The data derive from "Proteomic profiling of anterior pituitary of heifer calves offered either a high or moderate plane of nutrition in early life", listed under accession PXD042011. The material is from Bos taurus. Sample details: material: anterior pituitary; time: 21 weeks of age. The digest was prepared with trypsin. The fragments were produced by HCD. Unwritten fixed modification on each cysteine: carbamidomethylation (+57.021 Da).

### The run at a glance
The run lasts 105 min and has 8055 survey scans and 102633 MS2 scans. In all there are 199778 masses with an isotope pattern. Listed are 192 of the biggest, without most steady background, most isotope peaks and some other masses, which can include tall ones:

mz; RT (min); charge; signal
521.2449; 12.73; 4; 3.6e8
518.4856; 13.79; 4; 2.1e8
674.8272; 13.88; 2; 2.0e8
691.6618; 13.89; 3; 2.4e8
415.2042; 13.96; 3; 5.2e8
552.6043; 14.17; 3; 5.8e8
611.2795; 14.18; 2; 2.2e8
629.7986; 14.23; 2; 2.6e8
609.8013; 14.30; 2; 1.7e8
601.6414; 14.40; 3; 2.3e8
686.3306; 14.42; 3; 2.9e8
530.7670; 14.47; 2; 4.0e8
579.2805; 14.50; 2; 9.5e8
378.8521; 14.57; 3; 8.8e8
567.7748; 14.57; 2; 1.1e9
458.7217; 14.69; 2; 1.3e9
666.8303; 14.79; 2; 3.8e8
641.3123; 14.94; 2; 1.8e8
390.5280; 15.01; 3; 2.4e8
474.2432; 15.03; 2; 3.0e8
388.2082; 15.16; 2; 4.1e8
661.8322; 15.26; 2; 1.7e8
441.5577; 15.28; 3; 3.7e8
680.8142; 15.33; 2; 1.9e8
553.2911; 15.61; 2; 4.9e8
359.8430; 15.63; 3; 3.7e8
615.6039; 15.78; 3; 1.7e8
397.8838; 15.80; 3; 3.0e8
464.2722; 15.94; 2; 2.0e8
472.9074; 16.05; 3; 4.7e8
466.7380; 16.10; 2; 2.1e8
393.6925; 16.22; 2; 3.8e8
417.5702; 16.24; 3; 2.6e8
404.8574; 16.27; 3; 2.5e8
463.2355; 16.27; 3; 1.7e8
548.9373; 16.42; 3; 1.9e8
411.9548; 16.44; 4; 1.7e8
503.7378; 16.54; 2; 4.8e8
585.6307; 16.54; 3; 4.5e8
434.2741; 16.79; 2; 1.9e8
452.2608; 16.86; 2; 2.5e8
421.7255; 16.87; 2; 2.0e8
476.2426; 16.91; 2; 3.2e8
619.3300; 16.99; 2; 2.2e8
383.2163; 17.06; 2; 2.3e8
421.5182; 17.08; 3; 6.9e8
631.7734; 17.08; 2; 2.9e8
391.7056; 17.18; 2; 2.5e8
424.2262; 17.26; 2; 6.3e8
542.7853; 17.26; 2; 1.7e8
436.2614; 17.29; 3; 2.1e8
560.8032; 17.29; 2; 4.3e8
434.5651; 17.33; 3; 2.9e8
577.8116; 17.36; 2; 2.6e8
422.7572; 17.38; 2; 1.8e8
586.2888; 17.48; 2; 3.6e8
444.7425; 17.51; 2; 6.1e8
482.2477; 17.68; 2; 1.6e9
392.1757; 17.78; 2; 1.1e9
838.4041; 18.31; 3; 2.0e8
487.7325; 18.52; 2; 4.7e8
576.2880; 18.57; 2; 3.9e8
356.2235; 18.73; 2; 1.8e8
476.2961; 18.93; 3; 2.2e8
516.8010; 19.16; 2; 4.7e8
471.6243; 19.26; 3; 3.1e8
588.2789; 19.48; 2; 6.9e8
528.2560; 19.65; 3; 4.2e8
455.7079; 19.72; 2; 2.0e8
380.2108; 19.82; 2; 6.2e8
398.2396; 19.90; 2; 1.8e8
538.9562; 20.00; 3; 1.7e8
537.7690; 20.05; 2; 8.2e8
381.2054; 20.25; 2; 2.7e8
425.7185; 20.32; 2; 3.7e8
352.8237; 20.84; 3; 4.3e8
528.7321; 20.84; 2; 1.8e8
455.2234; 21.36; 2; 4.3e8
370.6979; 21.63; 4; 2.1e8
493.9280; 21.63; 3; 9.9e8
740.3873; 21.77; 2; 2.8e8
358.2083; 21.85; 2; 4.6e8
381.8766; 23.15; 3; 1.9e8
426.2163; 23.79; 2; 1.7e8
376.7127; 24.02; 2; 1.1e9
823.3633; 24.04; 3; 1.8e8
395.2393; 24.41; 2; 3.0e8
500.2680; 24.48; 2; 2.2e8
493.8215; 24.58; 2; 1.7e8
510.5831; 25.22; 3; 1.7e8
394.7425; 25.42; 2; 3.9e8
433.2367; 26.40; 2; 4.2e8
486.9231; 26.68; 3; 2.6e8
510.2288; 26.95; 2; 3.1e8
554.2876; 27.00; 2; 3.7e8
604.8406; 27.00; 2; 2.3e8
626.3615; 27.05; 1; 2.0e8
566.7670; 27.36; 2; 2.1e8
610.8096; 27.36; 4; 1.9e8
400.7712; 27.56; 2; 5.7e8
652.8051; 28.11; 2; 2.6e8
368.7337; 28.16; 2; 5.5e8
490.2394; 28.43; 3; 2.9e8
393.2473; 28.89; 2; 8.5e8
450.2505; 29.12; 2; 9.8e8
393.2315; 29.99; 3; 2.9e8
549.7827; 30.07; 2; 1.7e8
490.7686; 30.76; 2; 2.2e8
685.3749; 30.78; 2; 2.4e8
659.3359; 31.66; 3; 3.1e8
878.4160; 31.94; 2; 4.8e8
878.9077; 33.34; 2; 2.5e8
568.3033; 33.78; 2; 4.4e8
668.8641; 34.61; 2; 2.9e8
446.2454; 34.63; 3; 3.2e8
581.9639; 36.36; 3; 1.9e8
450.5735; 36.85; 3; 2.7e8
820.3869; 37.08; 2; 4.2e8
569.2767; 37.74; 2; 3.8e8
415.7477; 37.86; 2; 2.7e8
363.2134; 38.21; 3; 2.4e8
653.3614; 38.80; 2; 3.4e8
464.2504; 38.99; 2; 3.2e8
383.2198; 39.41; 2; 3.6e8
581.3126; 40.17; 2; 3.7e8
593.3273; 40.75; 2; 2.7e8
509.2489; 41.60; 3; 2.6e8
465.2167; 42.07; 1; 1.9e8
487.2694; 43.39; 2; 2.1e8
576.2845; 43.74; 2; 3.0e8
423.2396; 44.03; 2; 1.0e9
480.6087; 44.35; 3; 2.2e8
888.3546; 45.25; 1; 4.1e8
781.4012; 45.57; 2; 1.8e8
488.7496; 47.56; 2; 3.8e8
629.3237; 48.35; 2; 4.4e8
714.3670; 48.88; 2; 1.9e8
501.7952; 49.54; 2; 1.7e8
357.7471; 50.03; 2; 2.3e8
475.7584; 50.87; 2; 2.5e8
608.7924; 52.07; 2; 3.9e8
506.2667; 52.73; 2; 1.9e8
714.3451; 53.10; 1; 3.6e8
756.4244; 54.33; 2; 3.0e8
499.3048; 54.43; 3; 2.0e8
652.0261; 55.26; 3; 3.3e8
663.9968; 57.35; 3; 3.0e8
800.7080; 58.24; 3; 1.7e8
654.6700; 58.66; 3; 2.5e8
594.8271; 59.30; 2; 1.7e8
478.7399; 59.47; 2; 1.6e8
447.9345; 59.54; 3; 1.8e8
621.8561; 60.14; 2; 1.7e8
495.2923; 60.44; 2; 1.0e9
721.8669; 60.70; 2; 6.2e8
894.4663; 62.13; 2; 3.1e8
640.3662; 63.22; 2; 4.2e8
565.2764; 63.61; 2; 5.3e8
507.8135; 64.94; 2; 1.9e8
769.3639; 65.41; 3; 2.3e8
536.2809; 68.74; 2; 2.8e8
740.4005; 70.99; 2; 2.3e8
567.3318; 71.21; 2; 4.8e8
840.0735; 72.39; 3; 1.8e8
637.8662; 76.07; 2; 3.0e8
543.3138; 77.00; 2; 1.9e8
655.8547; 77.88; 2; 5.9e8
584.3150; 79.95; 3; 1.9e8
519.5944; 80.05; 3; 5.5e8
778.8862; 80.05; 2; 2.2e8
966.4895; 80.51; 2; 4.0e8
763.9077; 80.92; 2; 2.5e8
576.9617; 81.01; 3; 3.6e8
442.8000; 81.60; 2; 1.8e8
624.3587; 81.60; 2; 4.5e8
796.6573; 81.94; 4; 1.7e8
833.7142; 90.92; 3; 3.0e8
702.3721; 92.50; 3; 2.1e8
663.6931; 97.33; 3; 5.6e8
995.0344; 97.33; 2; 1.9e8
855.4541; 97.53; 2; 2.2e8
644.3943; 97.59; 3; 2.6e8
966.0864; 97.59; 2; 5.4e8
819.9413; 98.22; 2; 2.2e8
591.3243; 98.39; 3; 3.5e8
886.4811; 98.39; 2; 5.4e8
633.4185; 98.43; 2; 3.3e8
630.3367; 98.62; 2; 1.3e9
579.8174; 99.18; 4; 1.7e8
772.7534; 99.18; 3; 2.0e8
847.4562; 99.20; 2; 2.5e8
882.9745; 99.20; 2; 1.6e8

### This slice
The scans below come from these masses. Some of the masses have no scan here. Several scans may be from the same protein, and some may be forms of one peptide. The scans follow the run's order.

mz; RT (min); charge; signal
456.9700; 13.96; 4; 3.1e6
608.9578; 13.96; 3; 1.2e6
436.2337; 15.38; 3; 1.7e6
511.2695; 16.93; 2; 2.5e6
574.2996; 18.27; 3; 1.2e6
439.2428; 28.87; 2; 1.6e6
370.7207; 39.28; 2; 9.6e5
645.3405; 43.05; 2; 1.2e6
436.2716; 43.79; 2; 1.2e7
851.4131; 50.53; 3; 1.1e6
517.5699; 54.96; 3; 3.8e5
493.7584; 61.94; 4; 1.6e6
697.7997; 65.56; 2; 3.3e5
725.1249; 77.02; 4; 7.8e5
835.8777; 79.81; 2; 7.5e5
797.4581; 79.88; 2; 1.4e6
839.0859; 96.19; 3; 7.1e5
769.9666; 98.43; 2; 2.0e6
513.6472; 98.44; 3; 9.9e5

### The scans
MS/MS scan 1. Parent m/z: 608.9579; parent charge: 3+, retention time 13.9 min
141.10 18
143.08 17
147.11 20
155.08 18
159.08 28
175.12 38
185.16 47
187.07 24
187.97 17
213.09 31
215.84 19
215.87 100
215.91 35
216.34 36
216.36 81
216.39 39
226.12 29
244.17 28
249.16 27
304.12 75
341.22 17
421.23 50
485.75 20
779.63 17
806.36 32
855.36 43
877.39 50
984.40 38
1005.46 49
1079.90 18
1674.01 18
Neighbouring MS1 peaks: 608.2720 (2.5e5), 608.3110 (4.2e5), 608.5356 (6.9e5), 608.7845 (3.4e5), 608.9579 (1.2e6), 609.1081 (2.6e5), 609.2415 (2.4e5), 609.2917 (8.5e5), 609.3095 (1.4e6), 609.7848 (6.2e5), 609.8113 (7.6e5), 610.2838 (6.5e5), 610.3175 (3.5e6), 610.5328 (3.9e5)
Peptide candidates: {"GRDAENPDEPREGINR": "highly likely, 90%"}
Matched peaks:
| m/z | ion |
|---|---|
| 175.12 | y1 |
| 421.23 | y7²⁺ |
| 485.75 | y8²⁺ |
| 806.36 | y14²⁺ |
| 855.36 | b8 |
| 984.40 | b9 |

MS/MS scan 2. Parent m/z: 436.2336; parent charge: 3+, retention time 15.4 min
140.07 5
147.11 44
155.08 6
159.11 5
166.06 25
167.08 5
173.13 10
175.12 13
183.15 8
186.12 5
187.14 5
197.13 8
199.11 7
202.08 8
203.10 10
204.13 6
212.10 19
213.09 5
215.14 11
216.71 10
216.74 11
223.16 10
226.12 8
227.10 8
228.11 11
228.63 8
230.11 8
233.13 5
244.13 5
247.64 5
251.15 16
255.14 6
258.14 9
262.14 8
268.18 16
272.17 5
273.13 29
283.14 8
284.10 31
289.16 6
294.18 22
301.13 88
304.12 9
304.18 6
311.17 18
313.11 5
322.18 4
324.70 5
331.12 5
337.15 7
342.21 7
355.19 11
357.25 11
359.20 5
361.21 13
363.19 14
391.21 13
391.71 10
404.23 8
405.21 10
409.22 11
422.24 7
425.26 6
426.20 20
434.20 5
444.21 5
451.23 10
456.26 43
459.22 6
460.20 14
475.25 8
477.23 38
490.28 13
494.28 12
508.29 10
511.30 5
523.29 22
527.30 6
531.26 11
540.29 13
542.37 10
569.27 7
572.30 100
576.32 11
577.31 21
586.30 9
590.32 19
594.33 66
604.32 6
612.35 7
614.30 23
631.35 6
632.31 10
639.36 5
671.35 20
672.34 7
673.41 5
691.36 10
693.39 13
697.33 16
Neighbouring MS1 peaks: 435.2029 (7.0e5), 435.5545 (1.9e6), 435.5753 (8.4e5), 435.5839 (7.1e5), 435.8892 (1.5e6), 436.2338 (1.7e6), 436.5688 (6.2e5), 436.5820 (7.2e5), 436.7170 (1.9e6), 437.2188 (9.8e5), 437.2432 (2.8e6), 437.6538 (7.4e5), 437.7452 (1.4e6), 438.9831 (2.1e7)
Peptide candidates: {"HIASVQGSAPSPR": "almost certain, 99%"}
Matched peaks:
| m/z | ion |
|---|---|
| 175.12 | y1 |
| 272.17 | y2 |
| 359.20 | y3 |
| 456.26 | y4 |
| 228.63 | y4²⁺ |
| 527.30 | y5 |
| 671.35 | y7 |
| 251.15 | b2 |
| 322.18 | b3 |
| 409.22 | b4 |
| 508.29 | b5 |
| 255.14 | y2-NH3 |
| 576.32 | y12-H2O²⁺ |
| 304.18 | b3-H2O |
| 391.21 | b4-H2O |
| 490.28 | b5-H2O |
| 223.16 | a2 |
Likely co-fragmented peptide: KRPETVATQFK, 3+, precursor 435.58. Ions: y1 147.11, y2 294.18, y3 422.24, b4 511.30, y4 523.29, y5 594.33, b5 612.35

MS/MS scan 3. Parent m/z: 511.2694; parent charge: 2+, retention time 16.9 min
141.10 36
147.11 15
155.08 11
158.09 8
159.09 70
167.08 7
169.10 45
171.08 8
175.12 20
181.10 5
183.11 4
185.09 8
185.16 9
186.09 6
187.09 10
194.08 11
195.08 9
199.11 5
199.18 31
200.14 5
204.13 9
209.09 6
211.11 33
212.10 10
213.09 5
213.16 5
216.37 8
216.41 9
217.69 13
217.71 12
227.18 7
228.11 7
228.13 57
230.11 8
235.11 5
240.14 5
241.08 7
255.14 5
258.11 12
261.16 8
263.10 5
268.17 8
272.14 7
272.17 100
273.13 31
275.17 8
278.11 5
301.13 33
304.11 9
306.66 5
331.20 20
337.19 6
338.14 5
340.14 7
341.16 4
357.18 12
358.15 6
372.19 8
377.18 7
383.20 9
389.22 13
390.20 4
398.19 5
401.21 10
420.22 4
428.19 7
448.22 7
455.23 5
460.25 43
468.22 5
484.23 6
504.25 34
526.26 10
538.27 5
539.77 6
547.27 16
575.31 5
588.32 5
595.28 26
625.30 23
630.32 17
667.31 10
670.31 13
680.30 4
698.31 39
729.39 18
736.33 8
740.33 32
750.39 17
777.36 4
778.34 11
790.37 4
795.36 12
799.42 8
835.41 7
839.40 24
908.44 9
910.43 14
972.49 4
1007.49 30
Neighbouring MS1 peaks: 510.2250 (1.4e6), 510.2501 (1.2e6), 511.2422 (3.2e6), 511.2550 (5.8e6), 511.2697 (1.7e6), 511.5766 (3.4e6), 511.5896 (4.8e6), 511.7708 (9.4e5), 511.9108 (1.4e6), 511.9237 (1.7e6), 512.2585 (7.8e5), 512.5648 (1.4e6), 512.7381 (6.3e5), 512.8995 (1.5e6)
Peptide candidates: {"ILQNYENK": "highly likely, 90%"}
Matched peaks:
| m/z | ion |
|---|---|
| 147.11 | y1 |
| 261.16 | y2 |
| 390.20 | y3 |
| 667.31 | y5 |
| 795.36 | y6 |
| 398.19 | y6²⁺ |
| 908.44 | y7 |
| 227.18 | b2 |
| 372.19 | y3-H2O |
| 777.36 | y6-H2O |
| 778.34 | y6-NH3 |
| 199.18 | a2 |
Likely co-fragmented peptide: VQEPAPAVDSHEPR, 3+, precursor 511.26. Ions: y1 175.12, b2 228.13, y2 272.17, b3 357.18, y3 401.21, y4 538.27, y5 625.30, y6 740.33, y7 839.40, y9 1007.49

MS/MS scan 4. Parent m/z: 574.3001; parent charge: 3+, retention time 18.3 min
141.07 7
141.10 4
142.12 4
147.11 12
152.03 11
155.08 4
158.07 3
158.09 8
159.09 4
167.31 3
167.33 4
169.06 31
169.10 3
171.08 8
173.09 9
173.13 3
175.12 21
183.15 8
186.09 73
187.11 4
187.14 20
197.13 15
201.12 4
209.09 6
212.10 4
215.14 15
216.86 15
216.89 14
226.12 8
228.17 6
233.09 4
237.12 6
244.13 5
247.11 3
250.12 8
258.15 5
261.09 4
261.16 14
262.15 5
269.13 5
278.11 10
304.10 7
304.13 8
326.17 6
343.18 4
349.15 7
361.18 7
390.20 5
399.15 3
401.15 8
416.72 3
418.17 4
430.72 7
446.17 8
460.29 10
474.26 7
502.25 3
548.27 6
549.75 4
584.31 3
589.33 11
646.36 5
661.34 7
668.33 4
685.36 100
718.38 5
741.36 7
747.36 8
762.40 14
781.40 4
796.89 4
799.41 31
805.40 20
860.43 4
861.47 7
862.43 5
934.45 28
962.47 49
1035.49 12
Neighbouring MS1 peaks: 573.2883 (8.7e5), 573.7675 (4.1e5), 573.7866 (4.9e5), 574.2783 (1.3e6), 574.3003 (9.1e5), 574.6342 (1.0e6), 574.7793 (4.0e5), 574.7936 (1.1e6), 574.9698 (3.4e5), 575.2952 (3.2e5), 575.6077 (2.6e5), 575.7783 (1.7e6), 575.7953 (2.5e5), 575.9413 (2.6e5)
Peptide candidates: {"KVTYSSGHVTLSAENK": "highly likely, 90%"}
Matched peaks:
| m/z | ion |
|---|---|
| 147.11 | y1 |
| 261.16 | y2 |
| 390.20 | y3 |
| 548.27 | y5 |
| 661.34 | y6 |
| 762.40 | y7 |
| 861.47 | y8 |
| 747.36 | y14²⁺ |
| 796.89 | y15²⁺ |
| 228.17 | b2 |
| 860.43 | b8 |
| 430.72 | b8²⁺ |
| 244.13 | y2-NH3 |
| 474.26 | b4-H2O |
Likely co-fragmented peptide: GQYNPNLGER, 2+, precursor 574.28. Ions: y1 175.12, b2 186.09, b3 349.15, y3 361.18, y6 685.36, y7 799.41, y8 962.47

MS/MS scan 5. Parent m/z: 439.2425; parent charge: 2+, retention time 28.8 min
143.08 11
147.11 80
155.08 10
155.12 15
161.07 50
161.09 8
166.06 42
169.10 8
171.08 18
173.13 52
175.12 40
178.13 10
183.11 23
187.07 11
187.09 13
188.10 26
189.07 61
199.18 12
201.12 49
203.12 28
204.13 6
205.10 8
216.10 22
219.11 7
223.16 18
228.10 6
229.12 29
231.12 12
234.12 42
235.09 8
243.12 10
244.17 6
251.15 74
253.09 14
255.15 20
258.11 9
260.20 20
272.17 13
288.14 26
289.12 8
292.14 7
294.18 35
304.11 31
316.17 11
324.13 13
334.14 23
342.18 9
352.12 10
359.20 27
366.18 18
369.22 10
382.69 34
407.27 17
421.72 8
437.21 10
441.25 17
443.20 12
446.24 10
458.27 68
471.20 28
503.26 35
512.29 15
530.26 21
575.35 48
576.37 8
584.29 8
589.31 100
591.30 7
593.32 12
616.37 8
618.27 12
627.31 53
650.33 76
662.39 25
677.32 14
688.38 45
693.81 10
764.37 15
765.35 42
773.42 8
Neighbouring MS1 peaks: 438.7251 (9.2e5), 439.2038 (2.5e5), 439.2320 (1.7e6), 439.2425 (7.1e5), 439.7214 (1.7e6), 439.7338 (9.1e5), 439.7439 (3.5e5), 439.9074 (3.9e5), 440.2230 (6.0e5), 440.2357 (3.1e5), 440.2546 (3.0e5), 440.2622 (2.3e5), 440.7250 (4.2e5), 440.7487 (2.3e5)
Peptide candidates: {"NTSPAFLK": "highly likely, 90%"}
Matched peaks:
| m/z | ion |
|---|---|
| 147.11 | y1 |
| 260.20 | y2 |
| 407.27 | y3 |
| 575.35 | y5 |
| 662.39 | y6 |
| 216.10 | b2 |
| 188.10 | a2 |
Likely co-fragmented peptide: GMVMVSPR, 2+, precursor 438.73. Ions: y1 175.12, b2 189.07, y2 272.17, b3 288.14, y3 359.20, y4 458.27, y5 589.31, y6 688.38

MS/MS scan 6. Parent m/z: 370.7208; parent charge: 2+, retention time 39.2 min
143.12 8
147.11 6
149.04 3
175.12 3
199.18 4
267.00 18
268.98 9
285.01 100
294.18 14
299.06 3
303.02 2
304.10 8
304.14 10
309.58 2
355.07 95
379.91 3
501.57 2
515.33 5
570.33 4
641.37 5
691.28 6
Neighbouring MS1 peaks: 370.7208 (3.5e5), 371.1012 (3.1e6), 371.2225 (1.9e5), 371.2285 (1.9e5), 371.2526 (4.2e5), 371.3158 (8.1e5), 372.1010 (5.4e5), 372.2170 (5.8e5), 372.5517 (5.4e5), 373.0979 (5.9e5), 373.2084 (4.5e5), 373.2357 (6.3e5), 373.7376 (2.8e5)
Peptide candidates: no confident match

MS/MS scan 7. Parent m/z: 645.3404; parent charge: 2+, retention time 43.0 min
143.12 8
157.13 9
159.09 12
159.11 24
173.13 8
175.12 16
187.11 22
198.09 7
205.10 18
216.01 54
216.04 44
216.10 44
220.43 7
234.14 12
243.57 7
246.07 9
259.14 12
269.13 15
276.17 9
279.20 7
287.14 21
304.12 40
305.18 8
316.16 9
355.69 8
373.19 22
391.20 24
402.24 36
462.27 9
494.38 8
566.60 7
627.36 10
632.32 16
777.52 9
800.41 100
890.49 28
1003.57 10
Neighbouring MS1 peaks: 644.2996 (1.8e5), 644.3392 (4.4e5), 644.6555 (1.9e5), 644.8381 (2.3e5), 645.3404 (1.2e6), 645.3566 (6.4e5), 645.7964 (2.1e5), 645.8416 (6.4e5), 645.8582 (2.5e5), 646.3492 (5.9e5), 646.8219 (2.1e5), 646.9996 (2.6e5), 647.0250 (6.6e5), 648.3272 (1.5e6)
Peptide candidates: {"SVFGVPATEPASK": "almost certain, 99%"}
Matched peaks:
| m/z | ion |
|---|---|
| 234.14 | y2 |
| 305.18 | y3 |
| 402.24 | y4 |
| 632.32 | y6 |
| 800.41 | y8 |
| 187.11 | b2 |
| 391.20 | b4 |
| 316.16 | b3-H2O |
| 373.19 | b4-H2O |
| 159.11 | a2 |

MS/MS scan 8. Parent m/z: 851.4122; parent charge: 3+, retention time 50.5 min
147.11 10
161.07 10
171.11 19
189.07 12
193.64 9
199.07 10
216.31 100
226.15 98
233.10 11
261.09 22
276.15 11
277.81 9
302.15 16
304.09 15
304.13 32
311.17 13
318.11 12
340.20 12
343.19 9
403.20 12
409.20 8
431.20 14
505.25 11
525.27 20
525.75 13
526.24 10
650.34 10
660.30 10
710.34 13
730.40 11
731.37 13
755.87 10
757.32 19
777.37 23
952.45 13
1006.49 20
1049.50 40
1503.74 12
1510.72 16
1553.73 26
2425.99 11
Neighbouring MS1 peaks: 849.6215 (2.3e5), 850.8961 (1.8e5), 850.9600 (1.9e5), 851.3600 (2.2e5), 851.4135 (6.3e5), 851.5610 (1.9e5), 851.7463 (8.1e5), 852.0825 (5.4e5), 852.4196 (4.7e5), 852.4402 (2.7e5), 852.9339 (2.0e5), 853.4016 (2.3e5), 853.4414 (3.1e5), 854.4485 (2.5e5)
Peptide candidates: {"SCKYSPKTPPQWAEDQNCLLK via the M+2 peak": "about even, 55%"}
Matched peaks:
| m/z | ion |
|---|---|
| 147.11 | y1 |
| 1006.49 | y17²⁺ |
| 952.45 | b8 |
| 1049.50 | b9 |
| 525.27 | b9²⁺ |

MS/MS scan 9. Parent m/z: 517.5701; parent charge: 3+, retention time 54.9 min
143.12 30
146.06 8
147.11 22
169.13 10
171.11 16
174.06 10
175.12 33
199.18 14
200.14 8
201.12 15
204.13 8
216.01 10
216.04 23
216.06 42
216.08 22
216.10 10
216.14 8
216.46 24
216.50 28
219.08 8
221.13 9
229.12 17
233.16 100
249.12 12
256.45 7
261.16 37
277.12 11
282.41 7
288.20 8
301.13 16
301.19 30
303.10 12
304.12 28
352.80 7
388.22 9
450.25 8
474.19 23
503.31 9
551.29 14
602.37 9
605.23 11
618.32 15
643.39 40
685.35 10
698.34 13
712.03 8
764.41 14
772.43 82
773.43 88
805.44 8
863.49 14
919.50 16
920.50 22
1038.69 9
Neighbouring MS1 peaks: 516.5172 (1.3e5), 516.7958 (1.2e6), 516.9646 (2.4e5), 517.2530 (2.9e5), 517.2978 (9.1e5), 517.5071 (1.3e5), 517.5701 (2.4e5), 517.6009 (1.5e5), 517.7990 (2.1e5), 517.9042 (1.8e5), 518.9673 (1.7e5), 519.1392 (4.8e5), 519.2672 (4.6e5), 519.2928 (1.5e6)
Peptide candidates: {"RSDDMFTFYSPGK": "highly likely, 90%"}
Matched peaks:
| m/z | ion |
|---|---|
| 147.11 | y1 |
| 204.13 | y2 |
| 301.19 | y3 |
| 388.22 | y4 |
| 551.29 | y5 |
| 698.34 | y6 |
| 474.19 | b4 |
| 605.23 | b5 |

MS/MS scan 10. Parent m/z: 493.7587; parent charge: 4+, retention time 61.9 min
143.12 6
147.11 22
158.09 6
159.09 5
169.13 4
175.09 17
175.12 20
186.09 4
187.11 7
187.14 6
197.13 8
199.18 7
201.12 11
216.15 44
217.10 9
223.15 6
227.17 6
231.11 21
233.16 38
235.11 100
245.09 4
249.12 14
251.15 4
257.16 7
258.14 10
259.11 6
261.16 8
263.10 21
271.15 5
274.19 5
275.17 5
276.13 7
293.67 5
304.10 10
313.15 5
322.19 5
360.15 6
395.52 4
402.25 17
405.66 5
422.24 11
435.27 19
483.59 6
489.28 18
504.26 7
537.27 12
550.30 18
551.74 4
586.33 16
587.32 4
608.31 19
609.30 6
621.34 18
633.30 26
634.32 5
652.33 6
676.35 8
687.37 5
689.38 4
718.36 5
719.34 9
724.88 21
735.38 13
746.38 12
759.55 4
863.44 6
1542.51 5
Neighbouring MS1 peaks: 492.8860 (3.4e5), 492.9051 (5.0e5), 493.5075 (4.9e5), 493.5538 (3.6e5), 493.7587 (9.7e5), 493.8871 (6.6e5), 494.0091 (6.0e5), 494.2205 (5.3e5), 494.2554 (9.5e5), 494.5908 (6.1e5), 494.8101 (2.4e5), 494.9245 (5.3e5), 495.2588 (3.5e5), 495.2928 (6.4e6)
Peptide candidates: {"DFLFPHLREETPSGAVR via the M+1 peak": "almost certain, 99%"}
Matched peaks:
| m/z | ion |
|---|---|
| 175.12 | y1 |
| 274.19 | y2 |
| 402.25 | y4 |
| 489.28 | y5 |
| 586.33 | y6 |
| 293.67 | y6²⁺ |
| 687.37 | y7 |
| 676.35 | y12²⁺ |
| 724.88 | y13²⁺ |
| 483.59 | y13³⁺ |
| 263.10 | b2 |
| 158.09 | y1-NH3 |
| 257.16 | y2-NH3 |
| 245.09 | b2-H2O |
| 235.11 | a2 |

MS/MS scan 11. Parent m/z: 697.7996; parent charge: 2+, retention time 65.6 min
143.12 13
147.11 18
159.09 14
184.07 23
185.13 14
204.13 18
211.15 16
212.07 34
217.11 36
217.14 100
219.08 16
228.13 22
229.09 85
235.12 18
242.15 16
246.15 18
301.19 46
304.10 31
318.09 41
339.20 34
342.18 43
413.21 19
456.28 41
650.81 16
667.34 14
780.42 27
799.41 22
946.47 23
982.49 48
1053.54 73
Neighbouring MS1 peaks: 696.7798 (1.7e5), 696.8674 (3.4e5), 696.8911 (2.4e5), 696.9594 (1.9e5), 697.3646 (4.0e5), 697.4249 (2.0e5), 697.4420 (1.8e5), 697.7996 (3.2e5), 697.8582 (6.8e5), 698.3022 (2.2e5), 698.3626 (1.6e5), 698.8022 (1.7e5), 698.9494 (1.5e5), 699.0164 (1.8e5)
Against scan 9, the neutral mass is about 156.10 Da lighter. Recurring here: scan 9's y1, y2 and y3. Shifted by that mass: that scan's b4 to 318.09 (b3 here).
Peptide candidates: {"SDDMFTFYSPGK": "almost certain, 99%"}
Matched peaks:
| m/z | ion |
|---|---|
| 147.11 | y1 |
| 204.13 | y2 |
| 301.19 | y3 |
| 946.47 | y8 |
| 318.09 | b3 |
Likely co-fragmented peptide: NNIAMALEVTYR, 2+, precursor 697.86. Ions: b2 229.09, b3 342.18, b4 413.21, y5 667.34, y9 1053.54

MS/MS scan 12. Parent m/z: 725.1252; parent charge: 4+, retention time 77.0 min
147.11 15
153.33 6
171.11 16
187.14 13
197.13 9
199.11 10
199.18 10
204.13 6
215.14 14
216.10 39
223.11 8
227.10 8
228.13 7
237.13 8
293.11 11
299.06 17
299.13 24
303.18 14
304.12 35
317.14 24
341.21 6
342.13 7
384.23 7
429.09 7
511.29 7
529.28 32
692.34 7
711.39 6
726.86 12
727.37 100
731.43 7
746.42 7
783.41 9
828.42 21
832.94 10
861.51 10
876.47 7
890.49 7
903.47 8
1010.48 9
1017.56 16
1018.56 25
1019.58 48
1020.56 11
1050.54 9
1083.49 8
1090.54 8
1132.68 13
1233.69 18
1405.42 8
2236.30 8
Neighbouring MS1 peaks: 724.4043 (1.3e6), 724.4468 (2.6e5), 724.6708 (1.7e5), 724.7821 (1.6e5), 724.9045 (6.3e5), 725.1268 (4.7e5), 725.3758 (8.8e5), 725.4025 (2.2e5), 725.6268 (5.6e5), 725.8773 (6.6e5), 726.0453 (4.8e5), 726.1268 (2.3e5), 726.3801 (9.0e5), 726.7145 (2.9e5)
Peptide candidates: {"KKPEDLPSDDDVLIVYELTPTPEQR": "highly likely, 90%"}
Matched peaks:
| m/z | ion |
|---|---|
| 303.18 | y2 |
| 529.28 | y4 |
| 727.37 | y6 |
| 828.42 | y7 |
| 711.39 | b6 |
| 726.86 | b13²⁺ |
| 783.41 | b14²⁺ |
| 832.94 | b15²⁺ |
| 342.13 | int. PED |

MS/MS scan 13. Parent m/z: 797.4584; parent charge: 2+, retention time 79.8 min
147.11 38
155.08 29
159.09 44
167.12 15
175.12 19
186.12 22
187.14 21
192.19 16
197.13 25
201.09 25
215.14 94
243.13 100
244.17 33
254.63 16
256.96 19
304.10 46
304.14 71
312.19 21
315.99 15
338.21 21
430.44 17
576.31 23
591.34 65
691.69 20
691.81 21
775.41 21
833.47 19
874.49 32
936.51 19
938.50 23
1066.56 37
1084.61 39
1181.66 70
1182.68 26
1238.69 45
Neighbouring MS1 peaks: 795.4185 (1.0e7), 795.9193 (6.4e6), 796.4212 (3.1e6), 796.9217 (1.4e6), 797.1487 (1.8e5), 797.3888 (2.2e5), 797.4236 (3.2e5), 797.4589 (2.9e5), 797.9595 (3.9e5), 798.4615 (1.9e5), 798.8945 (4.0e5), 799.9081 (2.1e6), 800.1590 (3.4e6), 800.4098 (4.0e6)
Peptide candidates: {"ELLGPPLVETISTPK": "almost certain, 99%"}
Matched peaks:
| m/z | ion |
|---|---|
| 147.11 | y1 |
| 244.17 | y2 |
| 775.41 | y7 |
| 874.49 | y8 |
| 1084.61 | y10 |
| 1181.66 | y11 |
| 591.34 | y11²⁺ |
| 1238.69 | y12 |
| 243.13 | b2 |
| 338.21 | b3-H2O |
| 215.14 | a2 |
| 155.08 | int. GP |

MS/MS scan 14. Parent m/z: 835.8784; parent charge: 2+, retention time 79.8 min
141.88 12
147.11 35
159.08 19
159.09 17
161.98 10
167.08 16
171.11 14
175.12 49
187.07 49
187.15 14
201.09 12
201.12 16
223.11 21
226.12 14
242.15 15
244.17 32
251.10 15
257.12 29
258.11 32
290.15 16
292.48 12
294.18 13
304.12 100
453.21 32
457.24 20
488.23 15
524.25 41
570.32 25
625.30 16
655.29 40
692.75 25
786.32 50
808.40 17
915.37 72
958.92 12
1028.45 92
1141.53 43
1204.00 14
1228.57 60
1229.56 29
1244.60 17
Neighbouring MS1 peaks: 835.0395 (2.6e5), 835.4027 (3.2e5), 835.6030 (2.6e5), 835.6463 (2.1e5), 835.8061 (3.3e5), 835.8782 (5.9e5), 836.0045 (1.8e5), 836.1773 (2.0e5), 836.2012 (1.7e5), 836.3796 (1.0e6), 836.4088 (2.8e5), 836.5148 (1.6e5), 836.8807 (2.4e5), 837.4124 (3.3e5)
Peptide candidates: {"GEAGQSLLEMMAYDR": "almost certain, 99%"}
Matched peaks:
| m/z | ion |
|---|---|
| 175.12 | y1 |
| 290.15 | y2 |
| 453.21 | y3 |
| 524.25 | y4 |
| 655.29 | y5 |
| 786.32 | y6 |
| 915.37 | y7 |
| 1028.45 | y8 |
| 1141.53 | y9 |
| 1228.57 | y10 |
| 187.07 | b2 |
| 258.11 | b3 |
| 625.30 | b7-H2O |
| 159.08 | a2 |
| 201.09 | int. EA |
| 201.12 | int. SL |
| 257.12 | int. AGQ |

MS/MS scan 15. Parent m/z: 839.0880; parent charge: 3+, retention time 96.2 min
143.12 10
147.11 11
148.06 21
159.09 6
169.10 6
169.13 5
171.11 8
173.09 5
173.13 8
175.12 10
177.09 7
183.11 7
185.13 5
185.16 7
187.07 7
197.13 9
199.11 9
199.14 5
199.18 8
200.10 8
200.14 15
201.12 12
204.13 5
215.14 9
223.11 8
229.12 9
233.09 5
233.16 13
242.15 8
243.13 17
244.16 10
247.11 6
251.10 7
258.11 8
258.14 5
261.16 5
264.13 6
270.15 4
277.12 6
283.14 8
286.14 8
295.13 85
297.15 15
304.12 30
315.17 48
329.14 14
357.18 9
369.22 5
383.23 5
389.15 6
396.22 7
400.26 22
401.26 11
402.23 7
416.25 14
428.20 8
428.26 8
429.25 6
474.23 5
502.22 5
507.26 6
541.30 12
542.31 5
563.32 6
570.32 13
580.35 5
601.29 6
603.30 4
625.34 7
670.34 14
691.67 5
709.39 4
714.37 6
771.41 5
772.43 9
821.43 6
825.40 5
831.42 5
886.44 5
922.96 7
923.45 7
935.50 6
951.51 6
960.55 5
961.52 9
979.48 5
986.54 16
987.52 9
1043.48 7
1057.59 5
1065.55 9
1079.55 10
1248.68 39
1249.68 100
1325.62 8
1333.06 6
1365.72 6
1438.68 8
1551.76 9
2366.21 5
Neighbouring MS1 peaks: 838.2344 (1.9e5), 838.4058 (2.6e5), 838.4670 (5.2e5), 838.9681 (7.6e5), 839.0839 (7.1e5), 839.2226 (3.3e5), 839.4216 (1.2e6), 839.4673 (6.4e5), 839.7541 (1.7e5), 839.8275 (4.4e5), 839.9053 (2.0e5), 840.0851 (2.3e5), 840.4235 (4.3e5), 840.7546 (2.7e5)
Peptide candidates: {"AAGEVIEPANLLAEEKDEDLLFE": "highly likely, 90%"}
Matched peaks:
| m/z | ion |
|---|---|
| 148.06 | y1 |
| 295.13 | y2 |
| 923.45 | y16²⁺ |
| 200.10 | b3 |
| 329.14 | b4 |
| 541.30 | b6 |
| 670.34 | b7 |
| 1065.55 | b11 |
| 1249.68 | b13 |
| 277.12 | y2-H2O |
| 258.11 | int. AGE |
| 283.14 | int. PAN |
| 286.14 | int. GEV |
| 357.18 | int. AGEV |
| 396.22 | int. PANL |
| 580.35 | int. PANLLA |

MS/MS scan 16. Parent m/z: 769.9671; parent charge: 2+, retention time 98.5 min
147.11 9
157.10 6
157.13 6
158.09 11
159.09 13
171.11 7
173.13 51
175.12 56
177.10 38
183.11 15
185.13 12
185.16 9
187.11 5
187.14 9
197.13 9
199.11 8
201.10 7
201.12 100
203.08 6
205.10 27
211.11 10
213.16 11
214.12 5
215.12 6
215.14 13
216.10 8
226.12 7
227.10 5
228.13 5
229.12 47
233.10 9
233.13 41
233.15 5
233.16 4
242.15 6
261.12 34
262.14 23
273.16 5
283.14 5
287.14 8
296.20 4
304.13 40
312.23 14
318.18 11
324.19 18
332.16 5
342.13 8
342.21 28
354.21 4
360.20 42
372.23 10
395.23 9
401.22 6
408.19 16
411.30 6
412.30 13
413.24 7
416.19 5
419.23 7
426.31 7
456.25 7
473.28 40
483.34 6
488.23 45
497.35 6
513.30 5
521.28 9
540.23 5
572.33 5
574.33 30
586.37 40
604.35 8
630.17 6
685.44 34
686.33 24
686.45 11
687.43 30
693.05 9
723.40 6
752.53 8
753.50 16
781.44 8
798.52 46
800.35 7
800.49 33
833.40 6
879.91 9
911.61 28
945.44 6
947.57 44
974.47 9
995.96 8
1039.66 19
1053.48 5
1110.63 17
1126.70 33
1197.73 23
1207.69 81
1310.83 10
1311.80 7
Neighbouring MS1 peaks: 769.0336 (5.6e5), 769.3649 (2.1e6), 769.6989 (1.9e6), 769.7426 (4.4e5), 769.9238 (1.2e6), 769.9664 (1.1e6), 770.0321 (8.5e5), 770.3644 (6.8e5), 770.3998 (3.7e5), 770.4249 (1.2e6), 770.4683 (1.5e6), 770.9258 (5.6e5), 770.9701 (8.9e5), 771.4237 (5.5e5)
Peptide candidates: {"EVLASQLLVLIGQR": "almost certain, 99%"}
Matched peaks:
| m/z | ion |
|---|---|
| 175.12 | y1 |
| 360.20 | y3 |
| 473.28 | y4 |
| 586.37 | y5 |
| 685.44 | y6 |
| 798.52 | y7 |
| 911.61 | y8 |
| 1039.66 | y9 |
| 1126.70 | y10 |
| 1197.73 | y11 |
| 1310.83 | y12 |
| 229.12 | b2 |
| 342.21 | b3 |
| 413.24 | b4 |
| 158.09 | y1-NH3 |
| 456.25 | y4-NH3 |
| 211.11 | b2-H2O |
| 324.19 | b3-H2O |
| 395.23 | b4-H2O |
| 723.40 | b7-H2O |
| 201.12 | a2 |
Likely co-fragmented peptide: GFITMALNSCHTSSLPTPEDK, 3+, precursor 769.36. Ions: y1 147.11, b2 205.10, y2 262.14, b3 318.18, b4 419.23, y4 488.23, y6 686.33

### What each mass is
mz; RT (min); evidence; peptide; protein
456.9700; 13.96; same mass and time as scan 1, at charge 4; GRDAENPDEPREGINR; RAB3GAP2
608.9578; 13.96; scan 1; GRDAENPDEPREGINR; RAB3GAP2
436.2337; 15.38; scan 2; HIASVQGSAPSPR; RANBP2
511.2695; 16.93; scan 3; ILQNYENK; RANBP2
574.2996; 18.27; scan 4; KVTYSSGHVTLSAENK; Complement C5 (F1MY85)
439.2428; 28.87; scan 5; NTSPAFLK; RANBP2
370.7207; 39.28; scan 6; unlabelled; -
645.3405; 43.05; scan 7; SVFGVPATEPASK; RANBP2
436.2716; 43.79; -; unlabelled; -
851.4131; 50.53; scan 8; SCKYSPKTPPQWAEDQNCLLK via the M+2 peak (uncertain); RANBP2, if the peptide is right
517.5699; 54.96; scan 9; RSDDMFTFYSPGK; RANBP2
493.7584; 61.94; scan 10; DFLFPHLREETPSGAVR via the M+1 peak; RAB3GAP2
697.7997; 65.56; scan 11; SDDMFTFYSPGK; RANBP2
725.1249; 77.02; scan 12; KKPEDLPSDDDVLIVYELTPTPEQR; RANBP2
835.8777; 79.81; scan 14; GEAGQSLLEMMAYDR; RANBP2
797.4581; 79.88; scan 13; ELLGPPLVETISTPK; RANBP2
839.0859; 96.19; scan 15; AAGEVIEPANLLAEEKDEDLLFE; ATP6V1D
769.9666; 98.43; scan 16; EVLASQLLVLIGQR; RAB3GAP2
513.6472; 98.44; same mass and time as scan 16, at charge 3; EVLASQLLVLIGQR; RAB3GAP2

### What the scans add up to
- Scans 1, 10 and 16: 3 peptides of RAB3 GTPase activating non-catalytic protein subunit 2 (RAB3GAP2, A0AAA9T768). These scans cover residues 19-35, 965-980 and 1301-1314 of its 1396 residues.
- Scans 2, 3, 5, 7, 9, 11, 12, 13 and 14: 9 peptides of E3 SUMO-protein ligase RanBP2 (RANBP2, A0A3Q1LLS4). These scans cover residues 93-105, 418-432, 1205-1230, 1462-1476, 2256-2263, 2493-2500 and 2519-2543 of its 3117 residues. Scan 8 may belong here too.